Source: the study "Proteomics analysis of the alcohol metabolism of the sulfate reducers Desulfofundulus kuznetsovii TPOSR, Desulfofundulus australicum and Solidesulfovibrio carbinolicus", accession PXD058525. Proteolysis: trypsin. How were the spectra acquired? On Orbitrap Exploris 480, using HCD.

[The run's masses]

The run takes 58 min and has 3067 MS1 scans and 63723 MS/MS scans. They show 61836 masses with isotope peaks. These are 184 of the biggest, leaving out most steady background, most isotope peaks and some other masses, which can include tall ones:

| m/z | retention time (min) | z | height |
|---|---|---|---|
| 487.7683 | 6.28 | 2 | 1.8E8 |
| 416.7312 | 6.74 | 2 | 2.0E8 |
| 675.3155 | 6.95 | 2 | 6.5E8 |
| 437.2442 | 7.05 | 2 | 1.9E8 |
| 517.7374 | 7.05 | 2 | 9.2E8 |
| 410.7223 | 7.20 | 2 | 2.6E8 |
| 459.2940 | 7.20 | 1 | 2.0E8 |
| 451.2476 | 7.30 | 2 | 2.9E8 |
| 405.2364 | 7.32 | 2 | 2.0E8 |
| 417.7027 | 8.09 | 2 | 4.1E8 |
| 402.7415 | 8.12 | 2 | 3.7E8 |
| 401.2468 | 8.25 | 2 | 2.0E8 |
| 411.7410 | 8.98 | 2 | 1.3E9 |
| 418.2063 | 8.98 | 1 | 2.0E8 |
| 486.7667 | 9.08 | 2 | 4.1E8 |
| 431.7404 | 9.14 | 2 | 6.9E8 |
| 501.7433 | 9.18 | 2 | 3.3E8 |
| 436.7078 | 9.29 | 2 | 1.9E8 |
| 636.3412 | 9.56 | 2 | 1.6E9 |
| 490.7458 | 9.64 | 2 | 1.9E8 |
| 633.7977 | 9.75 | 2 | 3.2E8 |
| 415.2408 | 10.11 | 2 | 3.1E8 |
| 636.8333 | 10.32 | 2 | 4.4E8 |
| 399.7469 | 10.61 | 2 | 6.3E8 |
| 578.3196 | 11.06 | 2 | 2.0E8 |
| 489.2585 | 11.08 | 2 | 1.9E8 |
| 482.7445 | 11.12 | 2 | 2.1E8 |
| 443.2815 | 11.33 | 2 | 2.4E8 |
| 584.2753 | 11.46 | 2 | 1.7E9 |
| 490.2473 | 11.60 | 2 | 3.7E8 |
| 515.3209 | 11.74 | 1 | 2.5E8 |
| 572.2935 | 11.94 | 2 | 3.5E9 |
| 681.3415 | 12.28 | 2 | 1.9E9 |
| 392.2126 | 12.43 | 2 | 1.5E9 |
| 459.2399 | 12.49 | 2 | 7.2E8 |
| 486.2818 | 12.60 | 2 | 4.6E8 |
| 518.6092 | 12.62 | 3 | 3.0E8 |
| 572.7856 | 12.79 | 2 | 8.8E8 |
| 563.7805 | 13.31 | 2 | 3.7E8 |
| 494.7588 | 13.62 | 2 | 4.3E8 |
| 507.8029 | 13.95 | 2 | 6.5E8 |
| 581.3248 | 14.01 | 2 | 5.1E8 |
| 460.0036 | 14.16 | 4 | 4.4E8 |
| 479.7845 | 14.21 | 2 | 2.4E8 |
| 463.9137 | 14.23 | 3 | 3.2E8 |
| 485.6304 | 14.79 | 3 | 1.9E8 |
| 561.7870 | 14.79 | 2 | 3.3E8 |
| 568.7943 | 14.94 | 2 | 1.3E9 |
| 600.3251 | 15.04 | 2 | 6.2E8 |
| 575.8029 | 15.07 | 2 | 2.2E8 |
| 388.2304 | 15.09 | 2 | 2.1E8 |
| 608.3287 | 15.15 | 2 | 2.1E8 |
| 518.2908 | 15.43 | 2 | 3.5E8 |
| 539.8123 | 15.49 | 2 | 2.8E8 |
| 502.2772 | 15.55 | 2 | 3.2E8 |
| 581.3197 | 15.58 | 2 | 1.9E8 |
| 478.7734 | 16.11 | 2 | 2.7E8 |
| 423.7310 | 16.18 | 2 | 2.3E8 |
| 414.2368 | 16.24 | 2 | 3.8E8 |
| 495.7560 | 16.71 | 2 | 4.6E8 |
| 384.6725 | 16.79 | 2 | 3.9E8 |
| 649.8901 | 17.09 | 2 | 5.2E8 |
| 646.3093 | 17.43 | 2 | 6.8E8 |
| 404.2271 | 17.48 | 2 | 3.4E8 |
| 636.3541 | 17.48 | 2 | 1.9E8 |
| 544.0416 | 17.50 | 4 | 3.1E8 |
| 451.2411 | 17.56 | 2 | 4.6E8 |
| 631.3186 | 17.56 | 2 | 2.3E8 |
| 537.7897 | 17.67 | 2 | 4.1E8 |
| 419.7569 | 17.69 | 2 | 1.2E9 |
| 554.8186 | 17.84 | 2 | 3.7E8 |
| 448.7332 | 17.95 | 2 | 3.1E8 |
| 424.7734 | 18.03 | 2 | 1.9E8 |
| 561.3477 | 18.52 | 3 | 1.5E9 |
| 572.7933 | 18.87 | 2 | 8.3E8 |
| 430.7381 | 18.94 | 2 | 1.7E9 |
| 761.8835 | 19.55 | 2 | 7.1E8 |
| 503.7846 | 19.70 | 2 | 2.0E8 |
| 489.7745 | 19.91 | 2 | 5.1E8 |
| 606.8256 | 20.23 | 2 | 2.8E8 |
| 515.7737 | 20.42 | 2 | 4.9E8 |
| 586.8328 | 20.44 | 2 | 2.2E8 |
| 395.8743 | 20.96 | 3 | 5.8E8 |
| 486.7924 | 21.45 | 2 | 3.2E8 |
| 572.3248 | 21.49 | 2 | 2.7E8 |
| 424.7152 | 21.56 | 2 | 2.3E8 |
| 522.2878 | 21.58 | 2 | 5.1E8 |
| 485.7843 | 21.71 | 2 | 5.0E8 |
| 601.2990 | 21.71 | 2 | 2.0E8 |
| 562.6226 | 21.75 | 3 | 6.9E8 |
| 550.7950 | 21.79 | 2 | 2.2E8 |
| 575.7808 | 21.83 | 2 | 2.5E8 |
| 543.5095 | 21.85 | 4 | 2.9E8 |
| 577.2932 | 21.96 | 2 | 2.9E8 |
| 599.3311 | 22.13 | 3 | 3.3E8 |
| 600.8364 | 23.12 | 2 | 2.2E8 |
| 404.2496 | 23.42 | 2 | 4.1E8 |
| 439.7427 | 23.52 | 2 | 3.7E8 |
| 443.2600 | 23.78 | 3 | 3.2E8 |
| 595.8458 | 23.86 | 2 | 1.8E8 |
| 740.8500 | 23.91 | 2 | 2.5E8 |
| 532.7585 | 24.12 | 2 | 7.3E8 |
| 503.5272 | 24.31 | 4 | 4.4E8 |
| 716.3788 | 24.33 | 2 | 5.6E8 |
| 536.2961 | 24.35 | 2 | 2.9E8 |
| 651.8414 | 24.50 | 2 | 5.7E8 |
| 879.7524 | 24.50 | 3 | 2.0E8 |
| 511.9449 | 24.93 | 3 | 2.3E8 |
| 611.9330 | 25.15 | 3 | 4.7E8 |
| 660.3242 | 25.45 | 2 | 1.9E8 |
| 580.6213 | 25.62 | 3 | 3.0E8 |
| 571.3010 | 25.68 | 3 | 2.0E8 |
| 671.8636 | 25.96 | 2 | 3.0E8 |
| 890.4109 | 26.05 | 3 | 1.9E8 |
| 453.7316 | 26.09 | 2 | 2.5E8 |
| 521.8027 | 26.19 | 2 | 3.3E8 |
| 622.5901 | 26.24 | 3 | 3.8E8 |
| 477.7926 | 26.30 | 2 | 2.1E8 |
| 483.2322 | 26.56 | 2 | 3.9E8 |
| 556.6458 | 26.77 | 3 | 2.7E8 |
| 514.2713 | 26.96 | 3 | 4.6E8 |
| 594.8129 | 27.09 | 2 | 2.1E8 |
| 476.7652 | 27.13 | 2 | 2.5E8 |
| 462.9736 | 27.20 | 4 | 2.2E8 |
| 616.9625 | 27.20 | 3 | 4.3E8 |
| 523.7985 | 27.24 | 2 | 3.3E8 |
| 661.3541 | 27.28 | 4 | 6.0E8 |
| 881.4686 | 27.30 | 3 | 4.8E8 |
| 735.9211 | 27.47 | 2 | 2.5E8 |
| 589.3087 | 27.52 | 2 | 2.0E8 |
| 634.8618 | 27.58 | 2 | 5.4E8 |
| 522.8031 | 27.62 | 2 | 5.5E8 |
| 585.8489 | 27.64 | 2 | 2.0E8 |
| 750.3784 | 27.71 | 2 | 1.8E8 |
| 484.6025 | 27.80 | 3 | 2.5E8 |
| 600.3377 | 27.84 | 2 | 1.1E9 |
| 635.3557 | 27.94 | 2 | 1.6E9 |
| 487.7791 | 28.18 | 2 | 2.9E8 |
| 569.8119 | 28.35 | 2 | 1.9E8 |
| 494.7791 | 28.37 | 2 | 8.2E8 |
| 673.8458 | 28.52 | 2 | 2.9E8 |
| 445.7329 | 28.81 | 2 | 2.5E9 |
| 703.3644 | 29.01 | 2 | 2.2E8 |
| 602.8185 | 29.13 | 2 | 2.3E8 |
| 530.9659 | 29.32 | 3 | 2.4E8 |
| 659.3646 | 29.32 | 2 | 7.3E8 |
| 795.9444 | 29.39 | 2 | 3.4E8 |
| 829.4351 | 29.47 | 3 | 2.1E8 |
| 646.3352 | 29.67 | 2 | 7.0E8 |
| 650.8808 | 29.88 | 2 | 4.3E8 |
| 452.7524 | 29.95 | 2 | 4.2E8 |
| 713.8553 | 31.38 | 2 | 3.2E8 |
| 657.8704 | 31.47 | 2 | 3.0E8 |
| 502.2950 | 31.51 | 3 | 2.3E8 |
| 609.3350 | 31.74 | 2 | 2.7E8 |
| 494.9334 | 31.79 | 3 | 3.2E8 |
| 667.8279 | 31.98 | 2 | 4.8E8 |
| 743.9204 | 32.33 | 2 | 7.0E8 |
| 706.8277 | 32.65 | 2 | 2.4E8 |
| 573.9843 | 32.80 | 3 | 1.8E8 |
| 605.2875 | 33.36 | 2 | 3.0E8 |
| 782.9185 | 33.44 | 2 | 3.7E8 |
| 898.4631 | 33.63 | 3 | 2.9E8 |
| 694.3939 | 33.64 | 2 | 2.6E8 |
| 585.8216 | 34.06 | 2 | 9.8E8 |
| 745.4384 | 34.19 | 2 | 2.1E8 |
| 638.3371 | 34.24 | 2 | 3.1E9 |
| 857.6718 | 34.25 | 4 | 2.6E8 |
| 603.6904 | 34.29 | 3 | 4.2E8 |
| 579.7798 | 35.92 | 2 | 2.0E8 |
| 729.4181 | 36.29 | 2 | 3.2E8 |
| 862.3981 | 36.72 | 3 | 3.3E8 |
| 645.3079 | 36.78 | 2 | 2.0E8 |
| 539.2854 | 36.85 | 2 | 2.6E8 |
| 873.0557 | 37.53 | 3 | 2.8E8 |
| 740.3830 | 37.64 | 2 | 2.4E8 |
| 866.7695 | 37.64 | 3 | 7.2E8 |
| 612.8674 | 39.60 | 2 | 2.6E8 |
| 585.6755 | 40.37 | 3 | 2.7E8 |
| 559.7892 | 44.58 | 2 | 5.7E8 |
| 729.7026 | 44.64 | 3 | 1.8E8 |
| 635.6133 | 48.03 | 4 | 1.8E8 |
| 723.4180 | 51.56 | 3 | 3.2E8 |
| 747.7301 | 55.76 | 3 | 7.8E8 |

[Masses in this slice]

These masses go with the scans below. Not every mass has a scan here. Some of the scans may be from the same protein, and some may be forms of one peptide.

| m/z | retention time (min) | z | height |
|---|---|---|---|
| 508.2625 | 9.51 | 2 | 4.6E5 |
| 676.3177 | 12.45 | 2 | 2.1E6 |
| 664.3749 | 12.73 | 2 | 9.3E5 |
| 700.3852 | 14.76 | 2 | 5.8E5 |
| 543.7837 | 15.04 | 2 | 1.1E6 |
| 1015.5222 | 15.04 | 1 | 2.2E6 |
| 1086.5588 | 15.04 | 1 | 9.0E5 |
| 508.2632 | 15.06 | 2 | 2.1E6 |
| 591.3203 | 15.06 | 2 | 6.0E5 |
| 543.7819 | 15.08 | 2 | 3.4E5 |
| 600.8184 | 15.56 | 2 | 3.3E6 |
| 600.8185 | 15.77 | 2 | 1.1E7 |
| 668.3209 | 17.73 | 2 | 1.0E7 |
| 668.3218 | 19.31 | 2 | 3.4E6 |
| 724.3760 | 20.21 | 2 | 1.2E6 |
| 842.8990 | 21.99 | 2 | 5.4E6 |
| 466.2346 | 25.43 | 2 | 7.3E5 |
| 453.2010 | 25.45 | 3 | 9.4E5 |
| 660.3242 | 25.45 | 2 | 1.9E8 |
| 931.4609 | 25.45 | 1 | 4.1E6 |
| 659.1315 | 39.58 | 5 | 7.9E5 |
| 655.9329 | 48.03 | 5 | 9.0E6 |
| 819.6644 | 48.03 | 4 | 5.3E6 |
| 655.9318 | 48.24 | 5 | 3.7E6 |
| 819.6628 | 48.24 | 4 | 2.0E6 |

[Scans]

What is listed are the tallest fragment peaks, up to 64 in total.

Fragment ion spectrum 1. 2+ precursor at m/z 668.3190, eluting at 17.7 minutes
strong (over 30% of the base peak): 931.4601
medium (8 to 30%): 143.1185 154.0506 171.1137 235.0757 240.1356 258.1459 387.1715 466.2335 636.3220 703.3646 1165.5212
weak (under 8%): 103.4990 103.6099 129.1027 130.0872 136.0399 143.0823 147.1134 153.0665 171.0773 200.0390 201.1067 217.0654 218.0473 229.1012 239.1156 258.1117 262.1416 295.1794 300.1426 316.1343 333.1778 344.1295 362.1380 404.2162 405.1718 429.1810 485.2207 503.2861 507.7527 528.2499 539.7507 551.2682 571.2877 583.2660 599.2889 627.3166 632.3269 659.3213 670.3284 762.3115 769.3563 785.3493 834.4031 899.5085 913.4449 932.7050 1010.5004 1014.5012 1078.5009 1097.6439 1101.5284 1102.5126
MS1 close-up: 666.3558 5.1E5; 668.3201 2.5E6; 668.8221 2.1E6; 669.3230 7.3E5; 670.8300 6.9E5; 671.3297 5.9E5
Peaks accounted for: 129.10: y1-H2O, 130.09: y1-NH3, 143.08: AA internal, 143.12: a2, 147.11: y1, 171.11: b2, 201.11: PM-CO internal, 217.07: SM[Oxidation]-H2O internal, 229.10: PM internal, 235.08: SM[Oxidation] internal, 240.14: b3-H2O, 258.11: AAD internal, 258.15: b3, 262.14: y2, 333.18: y3, 387.17: b4-H2O, 404.22: y4, 429.18: PMAE internal, 466.23: y9^2, 503.29: y5, 507.75: y10-CH4SO^2, 528.25: PMAEV internal, 539.75: y10^2, 551.27: y11-CH4SO^2, 583.27: y11^2, 599.29: PMAEVA internal, 632.33: y6, 636.32: prec-CH4SO^2, 659.32: prec-H2O^2, 703.36: y7, 769.36: b8-CH4SO, 834.40: y8, 913.44: y9-H2O, 931.46: y9, 1010.50: b11-CH4SO, 1014.50: y10-CH4SO, 1078.50: y10, 1101.53: y11-CH4SO, 1165.52: y11
Best candidate: AVSM[Oxidation]PMAEVAADK 99%
Protein: 4Fe-4S dicluster domain-containing protein (C3Y92_00575, A0A4V0YQC4, Solidesulfovibrio carbinolicus)

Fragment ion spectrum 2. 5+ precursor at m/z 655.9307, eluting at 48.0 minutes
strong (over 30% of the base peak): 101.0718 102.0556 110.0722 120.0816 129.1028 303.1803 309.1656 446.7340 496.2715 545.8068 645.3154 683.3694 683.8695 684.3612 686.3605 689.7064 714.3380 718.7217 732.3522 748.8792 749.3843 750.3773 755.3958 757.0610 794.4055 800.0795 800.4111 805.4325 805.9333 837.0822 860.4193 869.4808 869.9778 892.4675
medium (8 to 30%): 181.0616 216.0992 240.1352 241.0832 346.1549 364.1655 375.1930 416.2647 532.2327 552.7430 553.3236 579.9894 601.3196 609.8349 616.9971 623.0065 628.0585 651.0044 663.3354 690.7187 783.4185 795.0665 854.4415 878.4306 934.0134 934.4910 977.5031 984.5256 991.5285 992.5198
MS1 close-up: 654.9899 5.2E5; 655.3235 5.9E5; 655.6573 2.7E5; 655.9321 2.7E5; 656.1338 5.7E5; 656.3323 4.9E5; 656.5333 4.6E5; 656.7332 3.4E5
Peaks accounted for: 101.07: immonium Q, 102.06: a1, 110.07: immonium H, 120.08: immonium F, 216.10: SQ internal, 303.18: y3, 346.15: b3-H2O, 364.17: b3, 416.26: y4, 446.73: y8^2, 496.27: y9^2, 532.23: b4-H2O, 545.81: y10^2, 552.74: b9-H2O^2, 553.32: y5, 579.99: y15^3, 601.32: y11-NH3^2, 609.83: y11^2, 623.01: y16^3, 645.32: b5-H2O, 663.34: b5, 683.37: y12^2, 683.87: y12^2 isotope, 684.36: y6, 689.71: y18^3, 718.72: y19^3, 732.35: b6-H2O, 748.88: y13^2, 749.38: PHWLSQ internal, 750.38: b6, 755.40: y7, 757.06: y20^3, 800.08: y21^3, 800.41: y21^3 isotope, 805.43: y14^2, 805.93: y14^2 isotope, 860.42: b7-H2O, 869.48: y15^2, 869.98: y15^2 isotope, 878.43: b7, 892.47: y8, 934.01: y16^2, 984.53: y17^2, 991.53: y9
Best candidate: EPHWLSQEDSVTEKLMFQVVHAMHLAGR 99%
Protein: 4Fe-4S dicluster domain-containing protein (C3Y92_00575, A0A4V0YQC4, Solidesulfovibrio carbinolicus)

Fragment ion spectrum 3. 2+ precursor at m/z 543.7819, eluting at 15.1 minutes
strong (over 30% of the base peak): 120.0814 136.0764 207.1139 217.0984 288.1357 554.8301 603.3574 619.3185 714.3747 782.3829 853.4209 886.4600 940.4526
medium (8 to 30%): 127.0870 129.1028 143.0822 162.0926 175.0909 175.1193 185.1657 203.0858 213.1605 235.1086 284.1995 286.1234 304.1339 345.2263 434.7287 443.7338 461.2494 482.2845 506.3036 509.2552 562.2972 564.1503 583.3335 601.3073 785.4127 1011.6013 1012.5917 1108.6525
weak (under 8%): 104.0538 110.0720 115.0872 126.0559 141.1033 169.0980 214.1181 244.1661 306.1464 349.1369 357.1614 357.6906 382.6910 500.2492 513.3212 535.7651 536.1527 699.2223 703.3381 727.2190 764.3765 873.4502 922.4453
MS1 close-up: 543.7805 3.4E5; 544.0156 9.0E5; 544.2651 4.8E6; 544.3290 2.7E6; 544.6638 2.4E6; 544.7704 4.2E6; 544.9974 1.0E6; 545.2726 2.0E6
Peaks accounted for: 115.09: a2, 129.10: y1-H2O, 143.08: b2, 214.12: b3, 500.25: y5-H2O, 703.34: y7, 873.45: y9, 922.45: b11-H2O, 940.45: b11
Best candidate: AAAGLNAGNAEK 25%
Protein: 4Fe-4S dicluster domain-containing protein (C3Y92_00575, A0A4V0YQC4, Solidesulfovibrio carbinolicus), if the peptide is right

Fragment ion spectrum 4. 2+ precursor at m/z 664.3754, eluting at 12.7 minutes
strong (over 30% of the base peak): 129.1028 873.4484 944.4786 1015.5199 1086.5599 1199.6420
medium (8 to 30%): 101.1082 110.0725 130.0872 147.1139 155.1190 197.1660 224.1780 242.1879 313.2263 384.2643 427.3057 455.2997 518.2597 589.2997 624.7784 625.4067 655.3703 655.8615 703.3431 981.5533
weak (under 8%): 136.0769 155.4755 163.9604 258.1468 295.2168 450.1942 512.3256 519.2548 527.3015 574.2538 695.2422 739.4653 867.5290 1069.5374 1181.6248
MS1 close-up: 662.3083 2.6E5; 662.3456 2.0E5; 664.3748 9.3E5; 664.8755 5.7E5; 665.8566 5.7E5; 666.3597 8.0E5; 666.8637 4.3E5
Peaks accounted for: 101.11: a1, 129.10: y1-H2O, 130.09: y1-NH3, 147.11: y1, 224.18: b2-H2O, 242.19: b2, 258.15: y2-H2O, 295.22: b3-H2O, 313.23: b3, 384.26: b4, 427.31: a5, 455.30: b5, 512.33: b6, 518.26: y5, 589.30: y6, 625.41: b7, 655.37: prec-H2O^2, 655.86: prec-NH3^2, 703.34: y7, 873.45: y9, 944.48: y10, 981.55: b11, 1015.52: y11, 1069.54: y12-NH3, 1086.56: y12, 1181.62: b13, 1199.64: y13
Best candidate: KLAAAGLNAGNAEK 99%
Protein: 4Fe-4S dicluster domain-containing protein (C3Y92_00575, A0A4V0YQC4, Solidesulfovibrio carbinolicus)

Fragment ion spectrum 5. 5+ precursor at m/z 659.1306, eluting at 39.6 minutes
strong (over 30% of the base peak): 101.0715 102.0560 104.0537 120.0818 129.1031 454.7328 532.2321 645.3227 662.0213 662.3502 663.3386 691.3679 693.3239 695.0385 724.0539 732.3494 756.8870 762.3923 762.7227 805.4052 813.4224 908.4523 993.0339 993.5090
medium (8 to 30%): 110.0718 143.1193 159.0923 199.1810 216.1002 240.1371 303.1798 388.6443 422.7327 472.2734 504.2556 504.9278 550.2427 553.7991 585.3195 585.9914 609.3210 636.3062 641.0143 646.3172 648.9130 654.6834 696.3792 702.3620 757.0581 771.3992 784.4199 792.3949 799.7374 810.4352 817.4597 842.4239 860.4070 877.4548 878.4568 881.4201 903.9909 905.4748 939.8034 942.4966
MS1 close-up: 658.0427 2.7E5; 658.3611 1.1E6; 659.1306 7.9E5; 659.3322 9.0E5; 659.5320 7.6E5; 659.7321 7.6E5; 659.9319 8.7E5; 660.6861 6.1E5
Compared with scan 2, this peptide measures about 16.00 Da heavier. Recurring here: that scan's y3. Shifted by that mass, divided by the ion's charge: that scan's y7 to 771.40, y8 to 908.45, y8^2 to 454.73, y10^2 to 553.80, y12^2 to 691.37.
Peaks accounted for: 101.07: immonium Q, 102.06: a1, 104.05: immonium M, 110.07: immonium H, 120.08: immonium F, 159.09: immonium W, 216.10: SQ internal, 303.18: y3, 422.73: y8-CH4SO^2, 454.73: y8^2, 504.26: y9^2, 504.93: y13^3, 532.23: b4-H2O, 550.24: b4, 553.80: y10^2, 585.32: y15^3, 609.32: y11-NH3^2, 645.32: b5-H2O, 662.02: y17^3, 662.35: y17^3 isotope, 691.37: y12^2, 695.04: y18^3, 724.05: y19^3, 732.35: b6-H2O, 756.89: y13^2, 762.39: y20^3, 762.72: y20^3 isotope, 771.40: y7, 805.41: y21^3, 813.42: y14^2, 860.41: b7-H2O, 881.42: b15-H2O^2, 908.45: y8
Best candidate: EPHWLSQEDSVTEKLMFQVVHAM[Oxidation]HLAGR 99%
Protein: 4Fe-4S dicluster domain-containing protein (C3Y92_00575, A0A4V0YQC4, Solidesulfovibrio carbinolicus)

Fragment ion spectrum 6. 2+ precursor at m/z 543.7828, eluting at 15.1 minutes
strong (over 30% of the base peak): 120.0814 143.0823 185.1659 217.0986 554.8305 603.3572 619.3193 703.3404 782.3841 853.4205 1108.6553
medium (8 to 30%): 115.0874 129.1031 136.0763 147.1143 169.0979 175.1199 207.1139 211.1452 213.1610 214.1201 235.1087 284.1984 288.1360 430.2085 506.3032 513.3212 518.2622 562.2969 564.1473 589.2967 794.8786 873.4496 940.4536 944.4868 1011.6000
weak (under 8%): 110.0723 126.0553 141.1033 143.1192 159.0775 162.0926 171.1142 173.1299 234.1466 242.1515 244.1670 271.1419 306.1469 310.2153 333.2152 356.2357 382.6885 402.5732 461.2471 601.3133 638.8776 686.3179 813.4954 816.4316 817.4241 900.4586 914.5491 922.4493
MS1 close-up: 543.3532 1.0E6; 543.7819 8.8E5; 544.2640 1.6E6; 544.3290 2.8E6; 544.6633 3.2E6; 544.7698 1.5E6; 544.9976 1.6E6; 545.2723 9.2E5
Relative to scan 4, the neutral mass is about 241.19 Da lighter. Recurring here: that scan's y1, y5, y6, y7, y9 and y10. Moved by the same mass: that scan's b4 to 143.08 (b2 here), b5 to 214.12 (b3 here), b6 to 271.14 (b4 here), b13 to 940.45 (b11 here).
Peaks accounted for: 115.09: a2, 129.10: y1-H2O, 143.08: b2, 147.11: y1, 214.12: b3, 271.14: b4, 518.26: y5, 589.30: y6, 686.32: y7-NH3, 703.34: y7, 816.43: y8, 873.45: y9, 922.45: b11-H2O, 940.45: b11, 944.49: y10
Best candidate: AAAGLNAGNAEK 99%
Protein: 4Fe-4S dicluster domain-containing protein (C3Y92_00575, A0A4V0YQC4, Solidesulfovibrio carbinolicus)

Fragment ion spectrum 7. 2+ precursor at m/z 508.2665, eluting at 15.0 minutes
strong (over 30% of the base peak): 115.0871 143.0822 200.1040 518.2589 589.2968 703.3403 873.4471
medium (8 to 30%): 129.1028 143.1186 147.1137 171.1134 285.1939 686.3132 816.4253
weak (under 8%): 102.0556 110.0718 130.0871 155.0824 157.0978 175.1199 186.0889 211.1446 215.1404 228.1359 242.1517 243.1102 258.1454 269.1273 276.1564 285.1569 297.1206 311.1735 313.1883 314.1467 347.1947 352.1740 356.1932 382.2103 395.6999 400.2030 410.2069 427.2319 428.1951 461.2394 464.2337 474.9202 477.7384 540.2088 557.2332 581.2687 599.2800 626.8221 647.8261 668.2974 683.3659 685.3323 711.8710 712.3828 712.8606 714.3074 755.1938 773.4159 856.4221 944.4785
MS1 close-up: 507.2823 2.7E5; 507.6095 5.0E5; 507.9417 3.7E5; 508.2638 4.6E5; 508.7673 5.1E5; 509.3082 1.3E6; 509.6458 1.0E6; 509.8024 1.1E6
Against scan 6, this peptide measures about 71.03 Da lighter. The two peak together, so the shorter may have broken off the longer in the ion source. The peaks in common include scan 6's b2, y1, y5, y6, y7, y8, y9 and y10. Moved by the same mass: that scan's b4 to 200.10 (b3 here).
Peaks accounted for: 102.06: immonium E, 115.09: a2, 129.10: y1-H2O, 130.09: y1-NH3, 143.08: b2, 143.12: GL-CO internal, 147.11: y1, 171.11: GL internal, 186.09: NA internal, 200.10: b3, 228.14: LN internal, 242.15: AGL internal, 243.11: NAG internal, 258.15: y2-H2O, 276.16: y2, 285.16: GLN internal, 285.19: a4, 313.19: b4, 314.15: AGNA internal, 347.19: y3, 352.17: y7^2, 356.19: AGLN internal, 400.20: y8-NH3^2, 410.21: b5-NH3, 427.23: b5, 461.24: y4, 464.23: y10-NH3^2, 518.26: y5, 589.30: y6, 685.33: y7-H2O, 686.31: y7-NH3, 703.34: y7, 816.43: y8, 856.42: y9-NH3, 873.45: y9, 944.48: y10
Best candidate: AAGLNAGNAEK 99%
Protein: 4Fe-4S dicluster domain-containing protein (C3Y92_00575, A0A4V0YQC4, Solidesulfovibrio carbinolicus)

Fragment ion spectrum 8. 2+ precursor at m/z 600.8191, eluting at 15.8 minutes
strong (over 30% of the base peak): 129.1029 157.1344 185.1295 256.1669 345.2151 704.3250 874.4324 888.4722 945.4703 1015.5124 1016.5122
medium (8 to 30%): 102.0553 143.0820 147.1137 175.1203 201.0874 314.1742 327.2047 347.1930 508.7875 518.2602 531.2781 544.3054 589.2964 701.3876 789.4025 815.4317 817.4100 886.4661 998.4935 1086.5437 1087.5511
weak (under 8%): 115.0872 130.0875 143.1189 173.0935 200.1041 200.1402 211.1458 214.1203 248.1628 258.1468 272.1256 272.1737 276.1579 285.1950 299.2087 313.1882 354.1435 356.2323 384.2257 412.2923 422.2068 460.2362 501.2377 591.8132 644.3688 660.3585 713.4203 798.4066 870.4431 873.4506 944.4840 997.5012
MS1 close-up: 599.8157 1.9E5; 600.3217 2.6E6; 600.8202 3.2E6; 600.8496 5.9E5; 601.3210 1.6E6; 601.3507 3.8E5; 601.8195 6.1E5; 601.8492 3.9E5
Compared with scan 6, the neutral mass is about 114.07 Da heavier. The peaks in common include scan 6's y1, y5 and y6. Moved by the same mass: scan 6's y7 to 817.41 (y8 here).
Peaks accounted for: 102.06: immonium E, 115.09: AA-CO internal, 129.10: y1-H2O, 130.09: y1-NH3, 143.08: AA internal, 147.11: y1, 157.13: a2, 173.09: AE-CO internal, 185.13: b2, 200.10: AAG internal, 201.09: AE internal, 214.12: AAA internal, 256.17: b3, 258.15: y2-H2O, 276.16: y2, 299.21: a4, 313.19: AAGL internal, 327.20: b4, 347.19: y3, 356.23: a5, 384.23: b5, 501.24: y5-NH3, 518.26: y5, 589.30: y6, 591.81: prec-H2O^2, 704.33: y7, 817.41: y8, 874.43: y9, 945.47: y10, 998.49: y11-H2O, 1016.51: y11, 1087.55: y12
Best candidate: LAAAGLN[Deamidated]AGNAEK 99%
Protein: 4Fe-4S dicluster domain-containing protein (C3Y92_00575, A0A4V0YQC4, Solidesulfovibrio carbinolicus)

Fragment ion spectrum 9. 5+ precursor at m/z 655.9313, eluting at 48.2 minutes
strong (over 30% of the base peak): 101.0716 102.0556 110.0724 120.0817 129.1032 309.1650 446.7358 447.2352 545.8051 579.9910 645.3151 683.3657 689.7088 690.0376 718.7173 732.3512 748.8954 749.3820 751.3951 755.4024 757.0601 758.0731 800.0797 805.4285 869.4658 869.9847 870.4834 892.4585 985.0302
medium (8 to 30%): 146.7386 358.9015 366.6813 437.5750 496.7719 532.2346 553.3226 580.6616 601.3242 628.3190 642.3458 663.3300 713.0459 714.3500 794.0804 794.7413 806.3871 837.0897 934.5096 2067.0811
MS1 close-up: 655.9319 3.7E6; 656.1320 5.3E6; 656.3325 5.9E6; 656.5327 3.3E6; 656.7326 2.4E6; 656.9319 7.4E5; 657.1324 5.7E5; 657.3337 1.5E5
Same precursor as scan 2 and at about the same time. Shared peaks include that scan's y13^2, y14^2, y15^2, y15^3, y18^3, y19^3, y20^3 and y21^3.
Peaks accounted for: 101.07: immonium Q, 102.06: a1, 110.07: immonium H, 120.08: immonium F, 366.68: b6-H2O^2, 446.74: y8^2, 447.24: y8^2 isotope, 532.23: b4-H2O, 545.81: y10^2, 553.32: y5, 579.99: y15^3, 601.32: y11-NH3^2, 645.32: b5-H2O, 663.33: b5, 683.37: y12^2, 689.71: y18^3, 690.04: y18^3 isotope, 718.72: y19^3, 732.35: b6-H2O, 748.90: y13^2, 755.40: y7, 757.06: y20^3, 800.08: y21^3, 805.43: y14^2, 869.47: y15^2, 892.46: y8, 2067.08: y18
Best candidate: EPHWLSQEDSVTEKLMFQVVHAMHLAGR 90%
Protein: 4Fe-4S dicluster domain-containing protein (C3Y92_00575, A0A4V0YQC4, Solidesulfovibrio carbinolicus)

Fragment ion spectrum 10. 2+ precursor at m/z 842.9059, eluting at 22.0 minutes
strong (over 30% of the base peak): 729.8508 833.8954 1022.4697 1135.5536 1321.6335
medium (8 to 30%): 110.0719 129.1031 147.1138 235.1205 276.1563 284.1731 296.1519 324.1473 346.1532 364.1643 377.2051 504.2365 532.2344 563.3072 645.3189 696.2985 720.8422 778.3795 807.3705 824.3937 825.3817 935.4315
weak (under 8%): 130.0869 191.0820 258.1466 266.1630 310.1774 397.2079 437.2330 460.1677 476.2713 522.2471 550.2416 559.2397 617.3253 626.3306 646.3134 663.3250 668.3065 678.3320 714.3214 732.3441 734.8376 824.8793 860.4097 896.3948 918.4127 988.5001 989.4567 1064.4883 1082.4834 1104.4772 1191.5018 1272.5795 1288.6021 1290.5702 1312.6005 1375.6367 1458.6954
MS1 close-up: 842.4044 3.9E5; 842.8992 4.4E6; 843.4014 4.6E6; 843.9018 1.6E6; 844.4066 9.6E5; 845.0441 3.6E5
Peaks accounted for: 110.07: immonium H, 129.10: y1-H2O, 130.09: y1-NH3, 147.11: y1, 235.12: PH internal, 258.15: y2-H2O, 276.16: y2, 296.15: HW-CO internal, 324.15: HW internal, 346.15: b3-H2O, 364.16: b3, 377.21: y3, 437.23: HWL internal, 460.17: SQED internal, 476.27: y4, 504.24: b8^2, 522.25: a4, 532.23: b4-H2O, 550.24: b4, 563.31: y5, 645.32: b5-H2O, 663.33: b5, 678.33: y6, 720.84: y12-H2O^2, 729.85: y12^2, 732.34: b6-H2O, 778.38: y13^2, 807.37: y7, 833.90: prec-H2O^2, 860.41: b7-H2O, 918.41: y8-NH3, 935.43: y8, 989.46: b8-H2O, 1022.47: y9, 1104.48: b9-H2O, 1135.55: y10, 1191.50: b10-H2O, 1290.57: b11-H2O, 1321.63: y11, 1458.70: y12
Best candidate: EPHWLSQEDSVTEK 90%
Protein: 4Fe-4S dicluster domain-containing protein (C3Y92_00575, A0A4V0YQC4, Solidesulfovibrio carbinolicus)

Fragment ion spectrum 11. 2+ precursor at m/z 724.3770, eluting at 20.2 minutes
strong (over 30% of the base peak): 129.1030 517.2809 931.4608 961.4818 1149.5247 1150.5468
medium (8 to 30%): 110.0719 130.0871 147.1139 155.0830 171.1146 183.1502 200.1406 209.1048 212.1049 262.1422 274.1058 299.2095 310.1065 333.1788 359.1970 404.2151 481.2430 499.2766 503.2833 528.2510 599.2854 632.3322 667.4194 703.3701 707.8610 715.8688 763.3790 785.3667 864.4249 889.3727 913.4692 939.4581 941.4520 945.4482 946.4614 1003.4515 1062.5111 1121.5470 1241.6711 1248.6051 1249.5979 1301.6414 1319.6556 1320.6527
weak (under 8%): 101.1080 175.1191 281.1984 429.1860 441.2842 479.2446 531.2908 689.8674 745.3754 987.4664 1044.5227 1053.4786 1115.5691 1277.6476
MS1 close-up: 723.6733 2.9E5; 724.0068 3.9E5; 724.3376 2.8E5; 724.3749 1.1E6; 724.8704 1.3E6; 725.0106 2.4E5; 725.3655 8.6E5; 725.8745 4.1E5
Relative to scan 1, the neutral mass is about 112.12 Da heavier. Shared peaks include that scan's y1, y2, y3, y4, y5, y6, y7 and y9.
Peaks accounted for: 101.11: a1, 129.10: y1-H2O, 130.09: y1-NH3, 147.11: y1, 200.14: b2, 262.14: y2, 281.20: b3-H2O, 299.21: b3, 333.18: y3, 404.22: y4, 429.19: PMAE internal, 499.28: b5-H2O, 503.28: y5, 517.28: b5, 528.25: PMAEV internal, 599.29: PMAEVA internal, 632.33: y6, 703.37: y7, 715.87: prec-NH3^2, 745.38: b7, 931.46: y9, 945.45: b9, 1044.52: b10, 1062.51: y10, 1115.57: b11, 1149.52: y11, 1248.61: y12, 1249.60: y12 isotope, 1301.64: b13, 1319.66: y13, 1320.65: y13 isotope
Best candidate: KAVSMPMAEVAADK 99%
Protein: 4Fe-4S dicluster domain-containing protein (C3Y92_00575, A0A4V0YQC4, Solidesulfovibrio carbinolicus)

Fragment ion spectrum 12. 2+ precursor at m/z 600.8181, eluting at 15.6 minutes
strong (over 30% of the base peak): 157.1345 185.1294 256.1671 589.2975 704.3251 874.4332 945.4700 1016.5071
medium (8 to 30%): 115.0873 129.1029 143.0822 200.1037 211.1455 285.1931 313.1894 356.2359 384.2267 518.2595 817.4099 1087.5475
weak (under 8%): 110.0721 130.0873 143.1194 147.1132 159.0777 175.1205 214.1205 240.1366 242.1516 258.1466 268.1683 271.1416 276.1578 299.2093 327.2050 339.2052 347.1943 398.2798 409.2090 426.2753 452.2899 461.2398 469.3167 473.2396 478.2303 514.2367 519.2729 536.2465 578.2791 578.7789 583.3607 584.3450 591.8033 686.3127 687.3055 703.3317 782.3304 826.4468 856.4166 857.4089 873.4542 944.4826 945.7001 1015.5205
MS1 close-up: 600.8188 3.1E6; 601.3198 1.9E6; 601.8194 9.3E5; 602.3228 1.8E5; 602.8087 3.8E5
Same precursor as scan 8 and at about the same time. The peaks in common include that scan's y5, y6, y7, y8, y9, y10, y11 and y12.
Peaks accounted for: 115.09: AA-CO internal, 129.10: y1-H2O, 130.09: y1-NH3, 143.08: AA internal, 147.11: y1, 157.13: a2, 185.13: b2, 200.10: AAG internal, 214.12: AAA internal, 242.15: AGL internal, 256.17: b3, 258.15: y2-H2O, 271.14: AAAG internal, 276.16: y2, 299.21: a4, 313.19: AAGL internal, 327.21: b4, 347.19: y3, 384.23: b5, 409.21: y8^2, 461.24: y4, 473.24: y10^2, 518.26: y5, 589.30: y6, 686.31: y7-H2O, 687.31: y7-NH3, 704.33: y7, 817.41: y8, 856.42: y9-H2O, 857.41: y9-NH3, 874.43: y9, 945.47: y10, 1016.51: y11, 1087.55: y12
Best candidate: LAAAGLN[Deamidated]AGNAEK 99%
Protein: 4Fe-4S dicluster domain-containing protein (C3Y92_00575, A0A4V0YQC4, Solidesulfovibrio carbinolicus)

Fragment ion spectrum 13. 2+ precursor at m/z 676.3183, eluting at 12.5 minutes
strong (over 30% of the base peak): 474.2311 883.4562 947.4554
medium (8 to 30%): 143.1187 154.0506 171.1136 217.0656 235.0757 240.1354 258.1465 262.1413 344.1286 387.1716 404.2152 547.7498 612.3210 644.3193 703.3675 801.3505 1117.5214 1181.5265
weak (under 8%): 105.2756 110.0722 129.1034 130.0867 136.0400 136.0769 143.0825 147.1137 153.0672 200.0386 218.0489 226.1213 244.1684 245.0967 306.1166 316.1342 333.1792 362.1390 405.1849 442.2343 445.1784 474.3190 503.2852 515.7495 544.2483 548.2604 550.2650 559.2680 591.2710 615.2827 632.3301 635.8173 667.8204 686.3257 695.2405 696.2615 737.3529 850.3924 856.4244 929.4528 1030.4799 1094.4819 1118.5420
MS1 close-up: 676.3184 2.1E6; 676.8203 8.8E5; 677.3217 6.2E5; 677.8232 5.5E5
Relative to scan 1, this peptide measures about 16.00 Da heavier. The peaks in common include scan 1's b3, y1, y2, y3, y4, y5, y6 and y7. Shifted by that mass, divided by the ion's charge: scan 1's y9 to 947.46, y9^2 to 474.23, y10^2 to 547.75, y11 to 1181.53, y11^2 to 591.27.
Peaks accounted for: 129.10: y1-H2O, 130.09: y1-NH3, 143.08: AA internal, 143.12: a2, 147.11: y1, 171.11: b2, 217.07: SM[Oxidation]-H2O internal, 235.08: SM[Oxidation] internal, 240.14: b3-H2O, 245.10: M[Oxidation]P internal, 258.15: b3, 262.14: y2, 316.13: PM[Oxidation]A internal, 333.18: y3, 387.17: b4-H2O, 404.22: y4, 405.18: b4, 442.23: y9-CH4SO^2, 445.18: PM[Oxidation]AE internal, 474.23: y9^2, 503.29: y5, 515.75: y10-CH4SO^2, 544.25: PM[Oxidation]AEV internal, 547.75: y10^2, 559.27: y11-CH4SO^2, 591.27: y11^2, 615.28: PM[Oxidation]AEVA internal, 632.33: y6, 644.32: prec-CH4SO^2, 703.37: y7, 883.46: y9-CH4SO, 929.45: y9-H2O, 947.46: y9, 1117.52: y11-CH4SO, 1181.53: y11
Best candidate: AVSM[Oxidation]PM[Oxidation]AEVAADK 99%
Protein: 4Fe-4S dicluster domain-containing protein (C3Y92_00575, A0A4V0YQC4, Solidesulfovibrio carbinolicus)

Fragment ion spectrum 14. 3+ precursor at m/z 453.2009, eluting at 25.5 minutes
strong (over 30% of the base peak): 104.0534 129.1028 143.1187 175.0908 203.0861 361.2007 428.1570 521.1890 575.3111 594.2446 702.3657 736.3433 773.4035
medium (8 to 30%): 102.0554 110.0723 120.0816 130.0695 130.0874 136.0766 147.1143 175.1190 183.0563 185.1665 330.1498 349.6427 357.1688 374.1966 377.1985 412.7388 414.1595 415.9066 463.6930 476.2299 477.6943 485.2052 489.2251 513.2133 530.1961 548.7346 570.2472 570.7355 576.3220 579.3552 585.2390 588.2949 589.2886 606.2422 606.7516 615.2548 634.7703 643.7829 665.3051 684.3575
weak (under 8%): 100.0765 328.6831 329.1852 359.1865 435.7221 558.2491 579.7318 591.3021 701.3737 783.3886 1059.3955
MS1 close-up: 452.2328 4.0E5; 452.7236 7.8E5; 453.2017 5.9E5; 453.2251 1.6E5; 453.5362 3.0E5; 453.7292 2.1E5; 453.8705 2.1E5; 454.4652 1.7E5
Peaks accounted for: 104.05: immonium M, 129.10: y1-H2O, 130.09: y1-NH3, 143.12: a2, 147.11: y1, 428.16: y8-NH3^2, 485.21: y9^2, 585.24: y11-H2O^2, 594.24: y11^2, 634.77: y12-H2O^2, 643.78: y12^2
Best candidate: AVSMPMAEVAADK with a calcium ion in place of two protons (+37.947 Da); the site is not settled 25%
Protein: 4Fe-4S dicluster domain-containing protein (C3Y92_00575, A0A4V0YQC4, Solidesulfovibrio carbinolicus), if the peptide is right

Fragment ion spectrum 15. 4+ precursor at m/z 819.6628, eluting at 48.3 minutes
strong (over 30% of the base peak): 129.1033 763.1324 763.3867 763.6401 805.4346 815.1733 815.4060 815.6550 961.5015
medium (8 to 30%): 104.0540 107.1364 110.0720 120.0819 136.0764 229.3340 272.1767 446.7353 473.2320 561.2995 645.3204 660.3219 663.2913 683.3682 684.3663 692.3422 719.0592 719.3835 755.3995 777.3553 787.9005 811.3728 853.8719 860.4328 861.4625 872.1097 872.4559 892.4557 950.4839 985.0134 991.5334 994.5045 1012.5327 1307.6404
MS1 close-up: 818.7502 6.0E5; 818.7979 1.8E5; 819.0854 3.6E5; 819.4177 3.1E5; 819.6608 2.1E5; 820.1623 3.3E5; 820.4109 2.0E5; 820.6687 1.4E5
Same neutral mass as scan 9, at another charge and at about the same time. Shared peaks include that scan's y7, y8, y8^2, y12^2 and y14^2.
Peaks accounted for: 104.05: immonium M, 110.07: immonium H, 120.08: immonium F, 446.74: y8^2, 645.32: b5-H2O, 683.37: y12^2, 684.37: y6, 755.40: y7, 805.43: y14^2, 815.41: prec-NH3^4, 815.66: prec-NH3^4 isotope, 892.46: y8, 991.53: y9
Best candidate: EPHWLSQEDSVTEKLMFQVVHAMHLAGR 60%
Protein: 4Fe-4S dicluster domain-containing protein (C3Y92_00575, A0A4V0YQC4, Solidesulfovibrio carbinolicus), if the peptide is right

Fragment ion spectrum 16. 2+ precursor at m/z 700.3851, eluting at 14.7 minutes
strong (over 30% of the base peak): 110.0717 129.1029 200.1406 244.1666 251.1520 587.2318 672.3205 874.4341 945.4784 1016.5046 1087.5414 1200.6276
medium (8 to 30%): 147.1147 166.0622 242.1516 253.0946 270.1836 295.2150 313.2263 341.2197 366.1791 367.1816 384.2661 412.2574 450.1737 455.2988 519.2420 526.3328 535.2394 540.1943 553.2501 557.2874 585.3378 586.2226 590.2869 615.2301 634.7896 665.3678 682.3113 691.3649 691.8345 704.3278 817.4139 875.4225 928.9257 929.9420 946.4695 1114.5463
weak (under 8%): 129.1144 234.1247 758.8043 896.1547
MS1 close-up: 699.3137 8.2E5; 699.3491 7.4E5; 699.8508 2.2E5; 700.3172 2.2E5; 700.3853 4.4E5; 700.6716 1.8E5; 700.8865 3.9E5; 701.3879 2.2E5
Against scan 8, this peptide measures about 199.13 Da heavier. Shared peaks include that scan's y1, y7, y8, y9, y10, y11 and y12. Shifted by that mass: scan 8's b2 to 384.27 (b4 here), b3 to 455.30 (b5 here), b4 to 526.33 (b6 here).
Peaks accounted for: 129.10: y1-H2O, 147.11: y1, 200.14: b2, 242.15: AGL internal, 295.22: b3-H2O, 313.23: b3, 384.27: b4, 455.30: b5, 519.24: y5, 526.33: b6, 590.29: y6, 691.36: prec-H2O^2, 704.33: y7, 817.41: y8, 874.43: y9, 945.48: y10, 1016.50: y11, 1087.54: y12, 1200.63: y13
Best candidate: AKLAAAGLNAGN[Deamidated]AEK 75%
Protein: 4Fe-4S dicluster domain-containing protein (C3Y92_00575, A0A4V0YQC4, Solidesulfovibrio carbinolicus), if the peptide is right

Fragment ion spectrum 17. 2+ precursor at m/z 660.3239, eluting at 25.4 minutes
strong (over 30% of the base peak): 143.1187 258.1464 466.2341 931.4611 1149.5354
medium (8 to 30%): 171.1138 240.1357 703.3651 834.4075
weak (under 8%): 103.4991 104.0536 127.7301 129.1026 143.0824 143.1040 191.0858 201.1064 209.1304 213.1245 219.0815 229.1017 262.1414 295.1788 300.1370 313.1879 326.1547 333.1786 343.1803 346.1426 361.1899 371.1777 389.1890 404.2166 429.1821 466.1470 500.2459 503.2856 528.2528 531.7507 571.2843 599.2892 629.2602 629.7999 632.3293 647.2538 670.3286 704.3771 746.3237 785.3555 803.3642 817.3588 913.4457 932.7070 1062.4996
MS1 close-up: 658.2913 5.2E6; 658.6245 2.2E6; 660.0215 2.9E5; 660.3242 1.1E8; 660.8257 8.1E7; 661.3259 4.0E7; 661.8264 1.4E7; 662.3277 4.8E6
Relative to scan 1, the neutral mass is about 15.99 Da lighter. Recurring here: scan 1's y3, y4, y5, y6, y7, y8, y9 and y9^2. Moved by the same mass, divided by the ion's charge: that scan's y10 to 1062.50, y10^2 to 531.75, y11 to 1149.54.
Peaks accounted for: 104.05: immonium M, 129.10: y1-H2O, 143.08: AA internal, 143.12: a2, 171.11: b2, 191.09: SM-CO internal, 201.11: MP-CO internal, 219.08: SM internal, 229.10: MP internal, 240.14: b3-H2O, 258.15: b3, 262.14: y2, 300.14: PMA internal, 333.18: y3, 343.18: y7-H2O^2, 361.19: a4, 371.18: b4-H2O, 389.19: b4, 404.22: y4, 429.18: PMAE internal, 466.23: y9^2, 503.29: y5, 528.25: PMAEV internal, 531.75: y10^2, 599.29: PMAEVA internal, 632.33: y6, 703.37: y7, 817.36: b8, 834.41: y8, 913.45: y9-H2O, 931.46: y9, 1062.50: y10, 1149.54: y11
Best candidate: AVSMPMAEVAADK 99%
Protein: 4Fe-4S dicluster domain-containing protein (C3Y92_00575, A0A4V0YQC4, Solidesulfovibrio carbinolicus)

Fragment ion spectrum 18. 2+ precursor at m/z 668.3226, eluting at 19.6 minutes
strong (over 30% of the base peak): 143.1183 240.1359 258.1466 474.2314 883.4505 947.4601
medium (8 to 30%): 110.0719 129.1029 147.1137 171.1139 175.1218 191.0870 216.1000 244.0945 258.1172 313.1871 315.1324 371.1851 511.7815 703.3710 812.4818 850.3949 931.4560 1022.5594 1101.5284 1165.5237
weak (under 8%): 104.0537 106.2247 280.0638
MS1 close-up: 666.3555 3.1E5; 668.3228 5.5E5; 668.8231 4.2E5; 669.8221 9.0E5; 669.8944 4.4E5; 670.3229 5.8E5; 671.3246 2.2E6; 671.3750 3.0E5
The same precursor as scan 1, but 2 min later. A modification may sit on another residue here, which would move the fragments between the two sites. The peaks in common include scan 1's b2, b3, y1, y7 and y11.
Peaks accounted for: 104.05: immonium M, 129.10: y1-H2O, 143.12: a2, 147.11: y1, 171.11: b2, 240.14: b3-H2O, 258.15: b3, 474.23: y9^2, 703.37: y7, 850.39: y8, 947.46: y9, 1101.53: y11-CH4SO, 1165.52: y11
Best candidate: AVSMPM[Oxidation]AEVAADK 99%
Protein: 4Fe-4S dicluster domain-containing protein (C3Y92_00575, A0A4V0YQC4, Solidesulfovibrio carbinolicus)

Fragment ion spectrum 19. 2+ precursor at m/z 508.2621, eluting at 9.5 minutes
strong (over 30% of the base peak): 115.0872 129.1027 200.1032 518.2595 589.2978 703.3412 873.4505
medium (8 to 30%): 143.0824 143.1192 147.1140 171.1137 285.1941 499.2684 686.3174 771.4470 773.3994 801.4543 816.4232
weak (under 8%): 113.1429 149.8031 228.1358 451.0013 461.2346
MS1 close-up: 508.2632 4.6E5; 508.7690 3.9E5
The same precursor as scan 7, but 6 min earlier. Recurring here: that scan's b3, y1, y4, y5, y6, y7, y8 and y9.
Peaks accounted for: 115.09: a2, 129.10: y1-H2O, 143.08: b2, 143.12: GL-CO internal, 147.11: y1, 171.11: GL internal, 200.10: b3, 228.14: LN internal, 461.23: y4, 518.26: y5, 589.30: y6, 686.32: y7-NH3, 703.34: y7, 816.42: y8, 873.45: y9
Best candidate: AAGLNAGNAEK 99%
Protein: 4Fe-4S dicluster domain-containing protein (C3Y92_00575, A0A4V0YQC4, Solidesulfovibrio carbinolicus)

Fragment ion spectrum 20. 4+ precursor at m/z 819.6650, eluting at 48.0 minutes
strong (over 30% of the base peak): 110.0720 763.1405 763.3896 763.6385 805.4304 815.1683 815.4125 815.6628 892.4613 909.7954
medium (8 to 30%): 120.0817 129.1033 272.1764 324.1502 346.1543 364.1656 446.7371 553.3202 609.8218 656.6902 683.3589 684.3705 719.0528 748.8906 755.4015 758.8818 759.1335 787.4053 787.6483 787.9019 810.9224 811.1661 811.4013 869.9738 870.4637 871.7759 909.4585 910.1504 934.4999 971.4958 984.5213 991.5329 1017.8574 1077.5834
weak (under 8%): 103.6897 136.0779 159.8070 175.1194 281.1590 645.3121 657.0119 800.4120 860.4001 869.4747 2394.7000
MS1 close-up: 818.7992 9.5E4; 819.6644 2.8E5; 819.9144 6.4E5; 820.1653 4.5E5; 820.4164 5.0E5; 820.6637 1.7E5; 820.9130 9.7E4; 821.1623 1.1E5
The same neutral mass as scan 9, in a different charge state and at about the same time. Shared peaks include scan 9's y5, y7, y8, y8^2, y12^2, y13^2, y14^2 and y15^2.
Peaks accounted for: 110.07: immonium H, 120.08: immonium F, 175.12: y1, 346.15: b3-H2O, 364.17: b3, 446.74: y8^2, 553.32: y5, 609.82: y11^2, 645.31: b5-H2O, 656.69: y17^3, 683.36: y12^2, 684.37: y6, 748.89: y13^2, 755.40: y7, 763.14: y26^4, 763.39: y26^4 isotope, 763.64: y26^4 2nd isotope, 787.41: y27^4, 805.43: y14^2, 815.17: prec-H2O^4, 815.41: prec-NH3^4, 815.66: prec-NH3^4 isotope, 860.40: b7-H2O, 869.47: y15^2, 871.78: y23^3, 892.46: y8, 909.46: y24^3, 909.80: y24^3 isotope, 971.50: y25^3, 984.52: y17^2, 991.53: y9, 1077.58: y19^2
Best candidate: EPHWLSQEDSVTEKLMFQVVHAMHLAGR 99%
Protein: 4Fe-4S dicluster domain-containing protein (C3Y92_00575, A0A4V0YQC4, Solidesulfovibrio carbinolicus)

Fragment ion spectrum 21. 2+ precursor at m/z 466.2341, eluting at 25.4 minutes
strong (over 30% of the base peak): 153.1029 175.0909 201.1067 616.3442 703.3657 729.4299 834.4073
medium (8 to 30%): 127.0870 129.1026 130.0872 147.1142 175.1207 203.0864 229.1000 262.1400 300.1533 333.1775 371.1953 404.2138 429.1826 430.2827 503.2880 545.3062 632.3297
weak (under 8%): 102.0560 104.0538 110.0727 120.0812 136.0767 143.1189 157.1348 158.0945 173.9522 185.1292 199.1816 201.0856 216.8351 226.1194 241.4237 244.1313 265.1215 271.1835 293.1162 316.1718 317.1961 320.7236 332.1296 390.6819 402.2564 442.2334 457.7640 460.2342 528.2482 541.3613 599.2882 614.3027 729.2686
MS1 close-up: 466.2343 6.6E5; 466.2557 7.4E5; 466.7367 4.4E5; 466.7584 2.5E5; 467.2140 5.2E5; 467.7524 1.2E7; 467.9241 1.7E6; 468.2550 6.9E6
Relative to scan 17, this peptide measures about 388.18 Da lighter. The two peak together, so the shorter may have broken off the longer in the ion source. The peaks in common include that scan's y2, y3, y4, y5, y6, y7 and y8. Shifted by that mass: scan 17's b8 to 429.18 (b4 here).
Peaks accounted for: 102.06: immonium E, 104.05: immonium M, 129.10: y1-H2O, 130.09: y1-NH3, 147.11: y1, 175.09: MA-CO internal, 201.11: a2, 203.09: MA internal, 229.10: b2, 244.13: y2-H2O, 262.14: y2, 332.13: MAE internal, 333.18: y3, 371.20: AEVA internal, 404.21: y4, 429.18: b4, 503.29: y5, 528.25: b5, 599.29: b6, 632.33: y6, 703.37: y7, 834.41: y8
Best candidate: PMAEVAADK 99%
Protein: 4Fe-4S dicluster domain-containing protein (C3Y92_00575, A0A4V0YQC4, Solidesulfovibrio carbinolicus)

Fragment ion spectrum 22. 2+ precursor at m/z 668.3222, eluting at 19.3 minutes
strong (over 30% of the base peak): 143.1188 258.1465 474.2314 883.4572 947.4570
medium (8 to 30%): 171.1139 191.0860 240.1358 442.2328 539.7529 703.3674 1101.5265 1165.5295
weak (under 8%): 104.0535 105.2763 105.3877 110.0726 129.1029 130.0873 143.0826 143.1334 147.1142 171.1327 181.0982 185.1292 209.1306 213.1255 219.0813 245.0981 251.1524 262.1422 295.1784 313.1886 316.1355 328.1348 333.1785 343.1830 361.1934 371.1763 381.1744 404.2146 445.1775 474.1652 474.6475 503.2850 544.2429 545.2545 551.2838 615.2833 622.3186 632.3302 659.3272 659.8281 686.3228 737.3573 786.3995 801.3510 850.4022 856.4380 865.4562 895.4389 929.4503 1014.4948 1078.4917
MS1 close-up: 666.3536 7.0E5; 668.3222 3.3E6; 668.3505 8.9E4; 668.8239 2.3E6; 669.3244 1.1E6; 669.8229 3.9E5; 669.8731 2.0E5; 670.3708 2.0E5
Same precursor as scan 18 and at about the same time. Recurring here: that scan's b2, b3, y1, y7, y8, y9, y9^2 and y11.
Peaks accounted for: 104.05: immonium M, 129.10: y1-H2O, 130.09: y1-NH3, 143.08: AA internal, 143.12: a2, 147.11: y1, 171.11: b2, 191.09: SM-CO internal, 219.08: SM internal, 240.14: b3-H2O, 245.10: PM[Oxidation] internal, 258.15: b3, 262.14: y2, 316.14: SMP internal, 333.18: y3, 343.18: y7-H2O^2, 371.18: b4-H2O, 404.21: y4, 442.23: y9-CH4SO^2, 445.18: PM[Oxidation]AE internal, 474.23: y9^2, 503.29: y5, 539.75: y10^2, 544.24: PM[Oxidation]AEV internal, 615.28: PM[Oxidation]AEVA internal, 632.33: y6, 703.37: y7, 786.40: y8-CH4SO, 850.40: y8, 883.46: y9-CH4SO, 929.45: y9-H2O, 947.46: y9, 1014.49: y10-CH4SO, 1078.49: y10, 1101.53: y11-CH4SO, 1165.53: y11
Best candidate: AVSMPM[Oxidation]AEVAADK 99%
Protein: 4Fe-4S dicluster domain-containing protein (C3Y92_00575, A0A4V0YQC4, Solidesulfovibrio carbinolicus)

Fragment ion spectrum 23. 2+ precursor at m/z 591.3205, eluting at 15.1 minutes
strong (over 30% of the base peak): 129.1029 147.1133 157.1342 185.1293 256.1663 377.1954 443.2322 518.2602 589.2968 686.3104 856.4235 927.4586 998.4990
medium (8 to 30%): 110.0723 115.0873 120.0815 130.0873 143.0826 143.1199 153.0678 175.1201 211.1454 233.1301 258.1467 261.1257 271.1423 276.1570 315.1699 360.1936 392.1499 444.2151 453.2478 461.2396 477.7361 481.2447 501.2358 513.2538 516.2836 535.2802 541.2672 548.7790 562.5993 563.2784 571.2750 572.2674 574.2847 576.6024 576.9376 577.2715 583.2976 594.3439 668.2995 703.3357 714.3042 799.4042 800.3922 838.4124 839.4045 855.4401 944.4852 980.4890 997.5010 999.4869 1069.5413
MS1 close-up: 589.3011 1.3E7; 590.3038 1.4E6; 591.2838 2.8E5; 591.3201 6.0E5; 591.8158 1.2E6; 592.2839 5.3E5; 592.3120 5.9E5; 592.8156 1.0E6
Peaks accounted for: no assignments
Best candidate: no confident match

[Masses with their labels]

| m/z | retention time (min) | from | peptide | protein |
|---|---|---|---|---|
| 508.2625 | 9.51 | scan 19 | AAGLNAGNAEK | 4Fe-4S dicluster domain-containing protein (A0A4V0YQC4) |
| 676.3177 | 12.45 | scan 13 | AVSM[Oxidation]PM[Oxidation]AEVAADK | 4Fe-4S dicluster domain-containing protein (A0A4V0YQC4) |
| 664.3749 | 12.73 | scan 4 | KLAAAGLNAGNAEK | 4Fe-4S dicluster domain-containing protein (A0A4V0YQC4) |
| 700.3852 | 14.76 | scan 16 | AKLAAAGLNAGN[Deamidated]AEK (uncertain) | 4Fe-4S dicluster domain-containing protein (A0A4V0YQC4), if the peptide is right |
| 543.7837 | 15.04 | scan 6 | AAAGLNAGNAEK | 4Fe-4S dicluster domain-containing protein (A0A4V0YQC4) |
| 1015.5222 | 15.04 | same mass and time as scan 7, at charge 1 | AAGLNAGNAEK | 4Fe-4S dicluster domain-containing protein (A0A4V0YQC4) |
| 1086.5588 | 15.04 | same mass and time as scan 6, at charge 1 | AAAGLNAGNAEK | 4Fe-4S dicluster domain-containing protein (A0A4V0YQC4) |
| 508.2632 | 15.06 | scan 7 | AAGLNAGNAEK | 4Fe-4S dicluster domain-containing protein (A0A4V0YQC4) |
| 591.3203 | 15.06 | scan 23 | not assigned | - |
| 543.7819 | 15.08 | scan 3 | AAAGLNAGNAEK (only a guess) | 4Fe-4S dicluster domain-containing protein (A0A4V0YQC4), if the peptide is right |
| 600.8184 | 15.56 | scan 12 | LAAAGLN[Deamidated]AGNAEK | 4Fe-4S dicluster domain-containing protein (A0A4V0YQC4) |
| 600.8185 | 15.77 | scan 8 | LAAAGLN[Deamidated]AGNAEK | 4Fe-4S dicluster domain-containing protein (A0A4V0YQC4) |
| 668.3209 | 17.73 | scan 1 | AVSM[Oxidation]PMAEVAADK | 4Fe-4S dicluster domain-containing protein (A0A4V0YQC4) |
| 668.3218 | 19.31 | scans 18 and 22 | AVSMPM[Oxidation]AEVAADK | 4Fe-4S dicluster domain-containing protein (A0A4V0YQC4) |
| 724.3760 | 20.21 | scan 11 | KAVSMPMAEVAADK | 4Fe-4S dicluster domain-containing protein (A0A4V0YQC4) |
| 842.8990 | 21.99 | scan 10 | EPHWLSQEDSVTEK | 4Fe-4S dicluster domain-containing protein (A0A4V0YQC4) |
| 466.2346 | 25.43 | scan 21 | PMAEVAADK | 4Fe-4S dicluster domain-containing protein (A0A4V0YQC4) |
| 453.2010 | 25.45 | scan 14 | AVSMPMAEVAADK plus a calcium ion in place of two protons (+37.947 Da), site not determined (only a guess) | 4Fe-4S dicluster domain-containing protein (A0A4V0YQC4), if the peptide is right |
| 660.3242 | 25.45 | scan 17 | AVSMPMAEVAADK | 4Fe-4S dicluster domain-containing protein (A0A4V0YQC4) |
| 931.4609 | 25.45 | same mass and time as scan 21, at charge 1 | PMAEVAADK | 4Fe-4S dicluster domain-containing protein (A0A4V0YQC4) |
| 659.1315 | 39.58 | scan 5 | EPHWLSQEDSVTEKLMFQVVHAM[Oxidation]HLAGR | 4Fe-4S dicluster domain-containing protein (A0A4V0YQC4) |
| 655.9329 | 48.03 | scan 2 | EPHWLSQEDSVTEKLMFQVVHAMHLAGR | 4Fe-4S dicluster domain-containing protein (A0A4V0YQC4) |
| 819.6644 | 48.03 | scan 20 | EPHWLSQEDSVTEKLMFQVVHAMHLAGR | 4Fe-4S dicluster domain-containing protein (A0A4V0YQC4) |
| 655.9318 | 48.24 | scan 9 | EPHWLSQEDSVTEKLMFQVVHAMHLAGR | 4Fe-4S dicluster domain-containing protein (A0A4V0YQC4) |
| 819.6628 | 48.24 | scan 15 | EPHWLSQEDSVTEKLMFQVVHAMHLAGR (uncertain) | 4Fe-4S dicluster domain-containing protein (A0A4V0YQC4), if the peptide is right |

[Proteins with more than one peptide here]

- Scans 1, 2, 4, 5, 6, 7, 8, 9, 10, 11, 12, 13, 17, 18, 19, 20, 21 and 22: 9 peptides of 4Fe-4S dicluster domain-containing protein (C3Y92_00575, A0A4V0YQC4, Solidesulfovibrio carbinolicus). These scans cover residues 114-127, 142-155 and 235-262 of its 323 residues. Scans 3, 14, 15 and 16 may belong here too.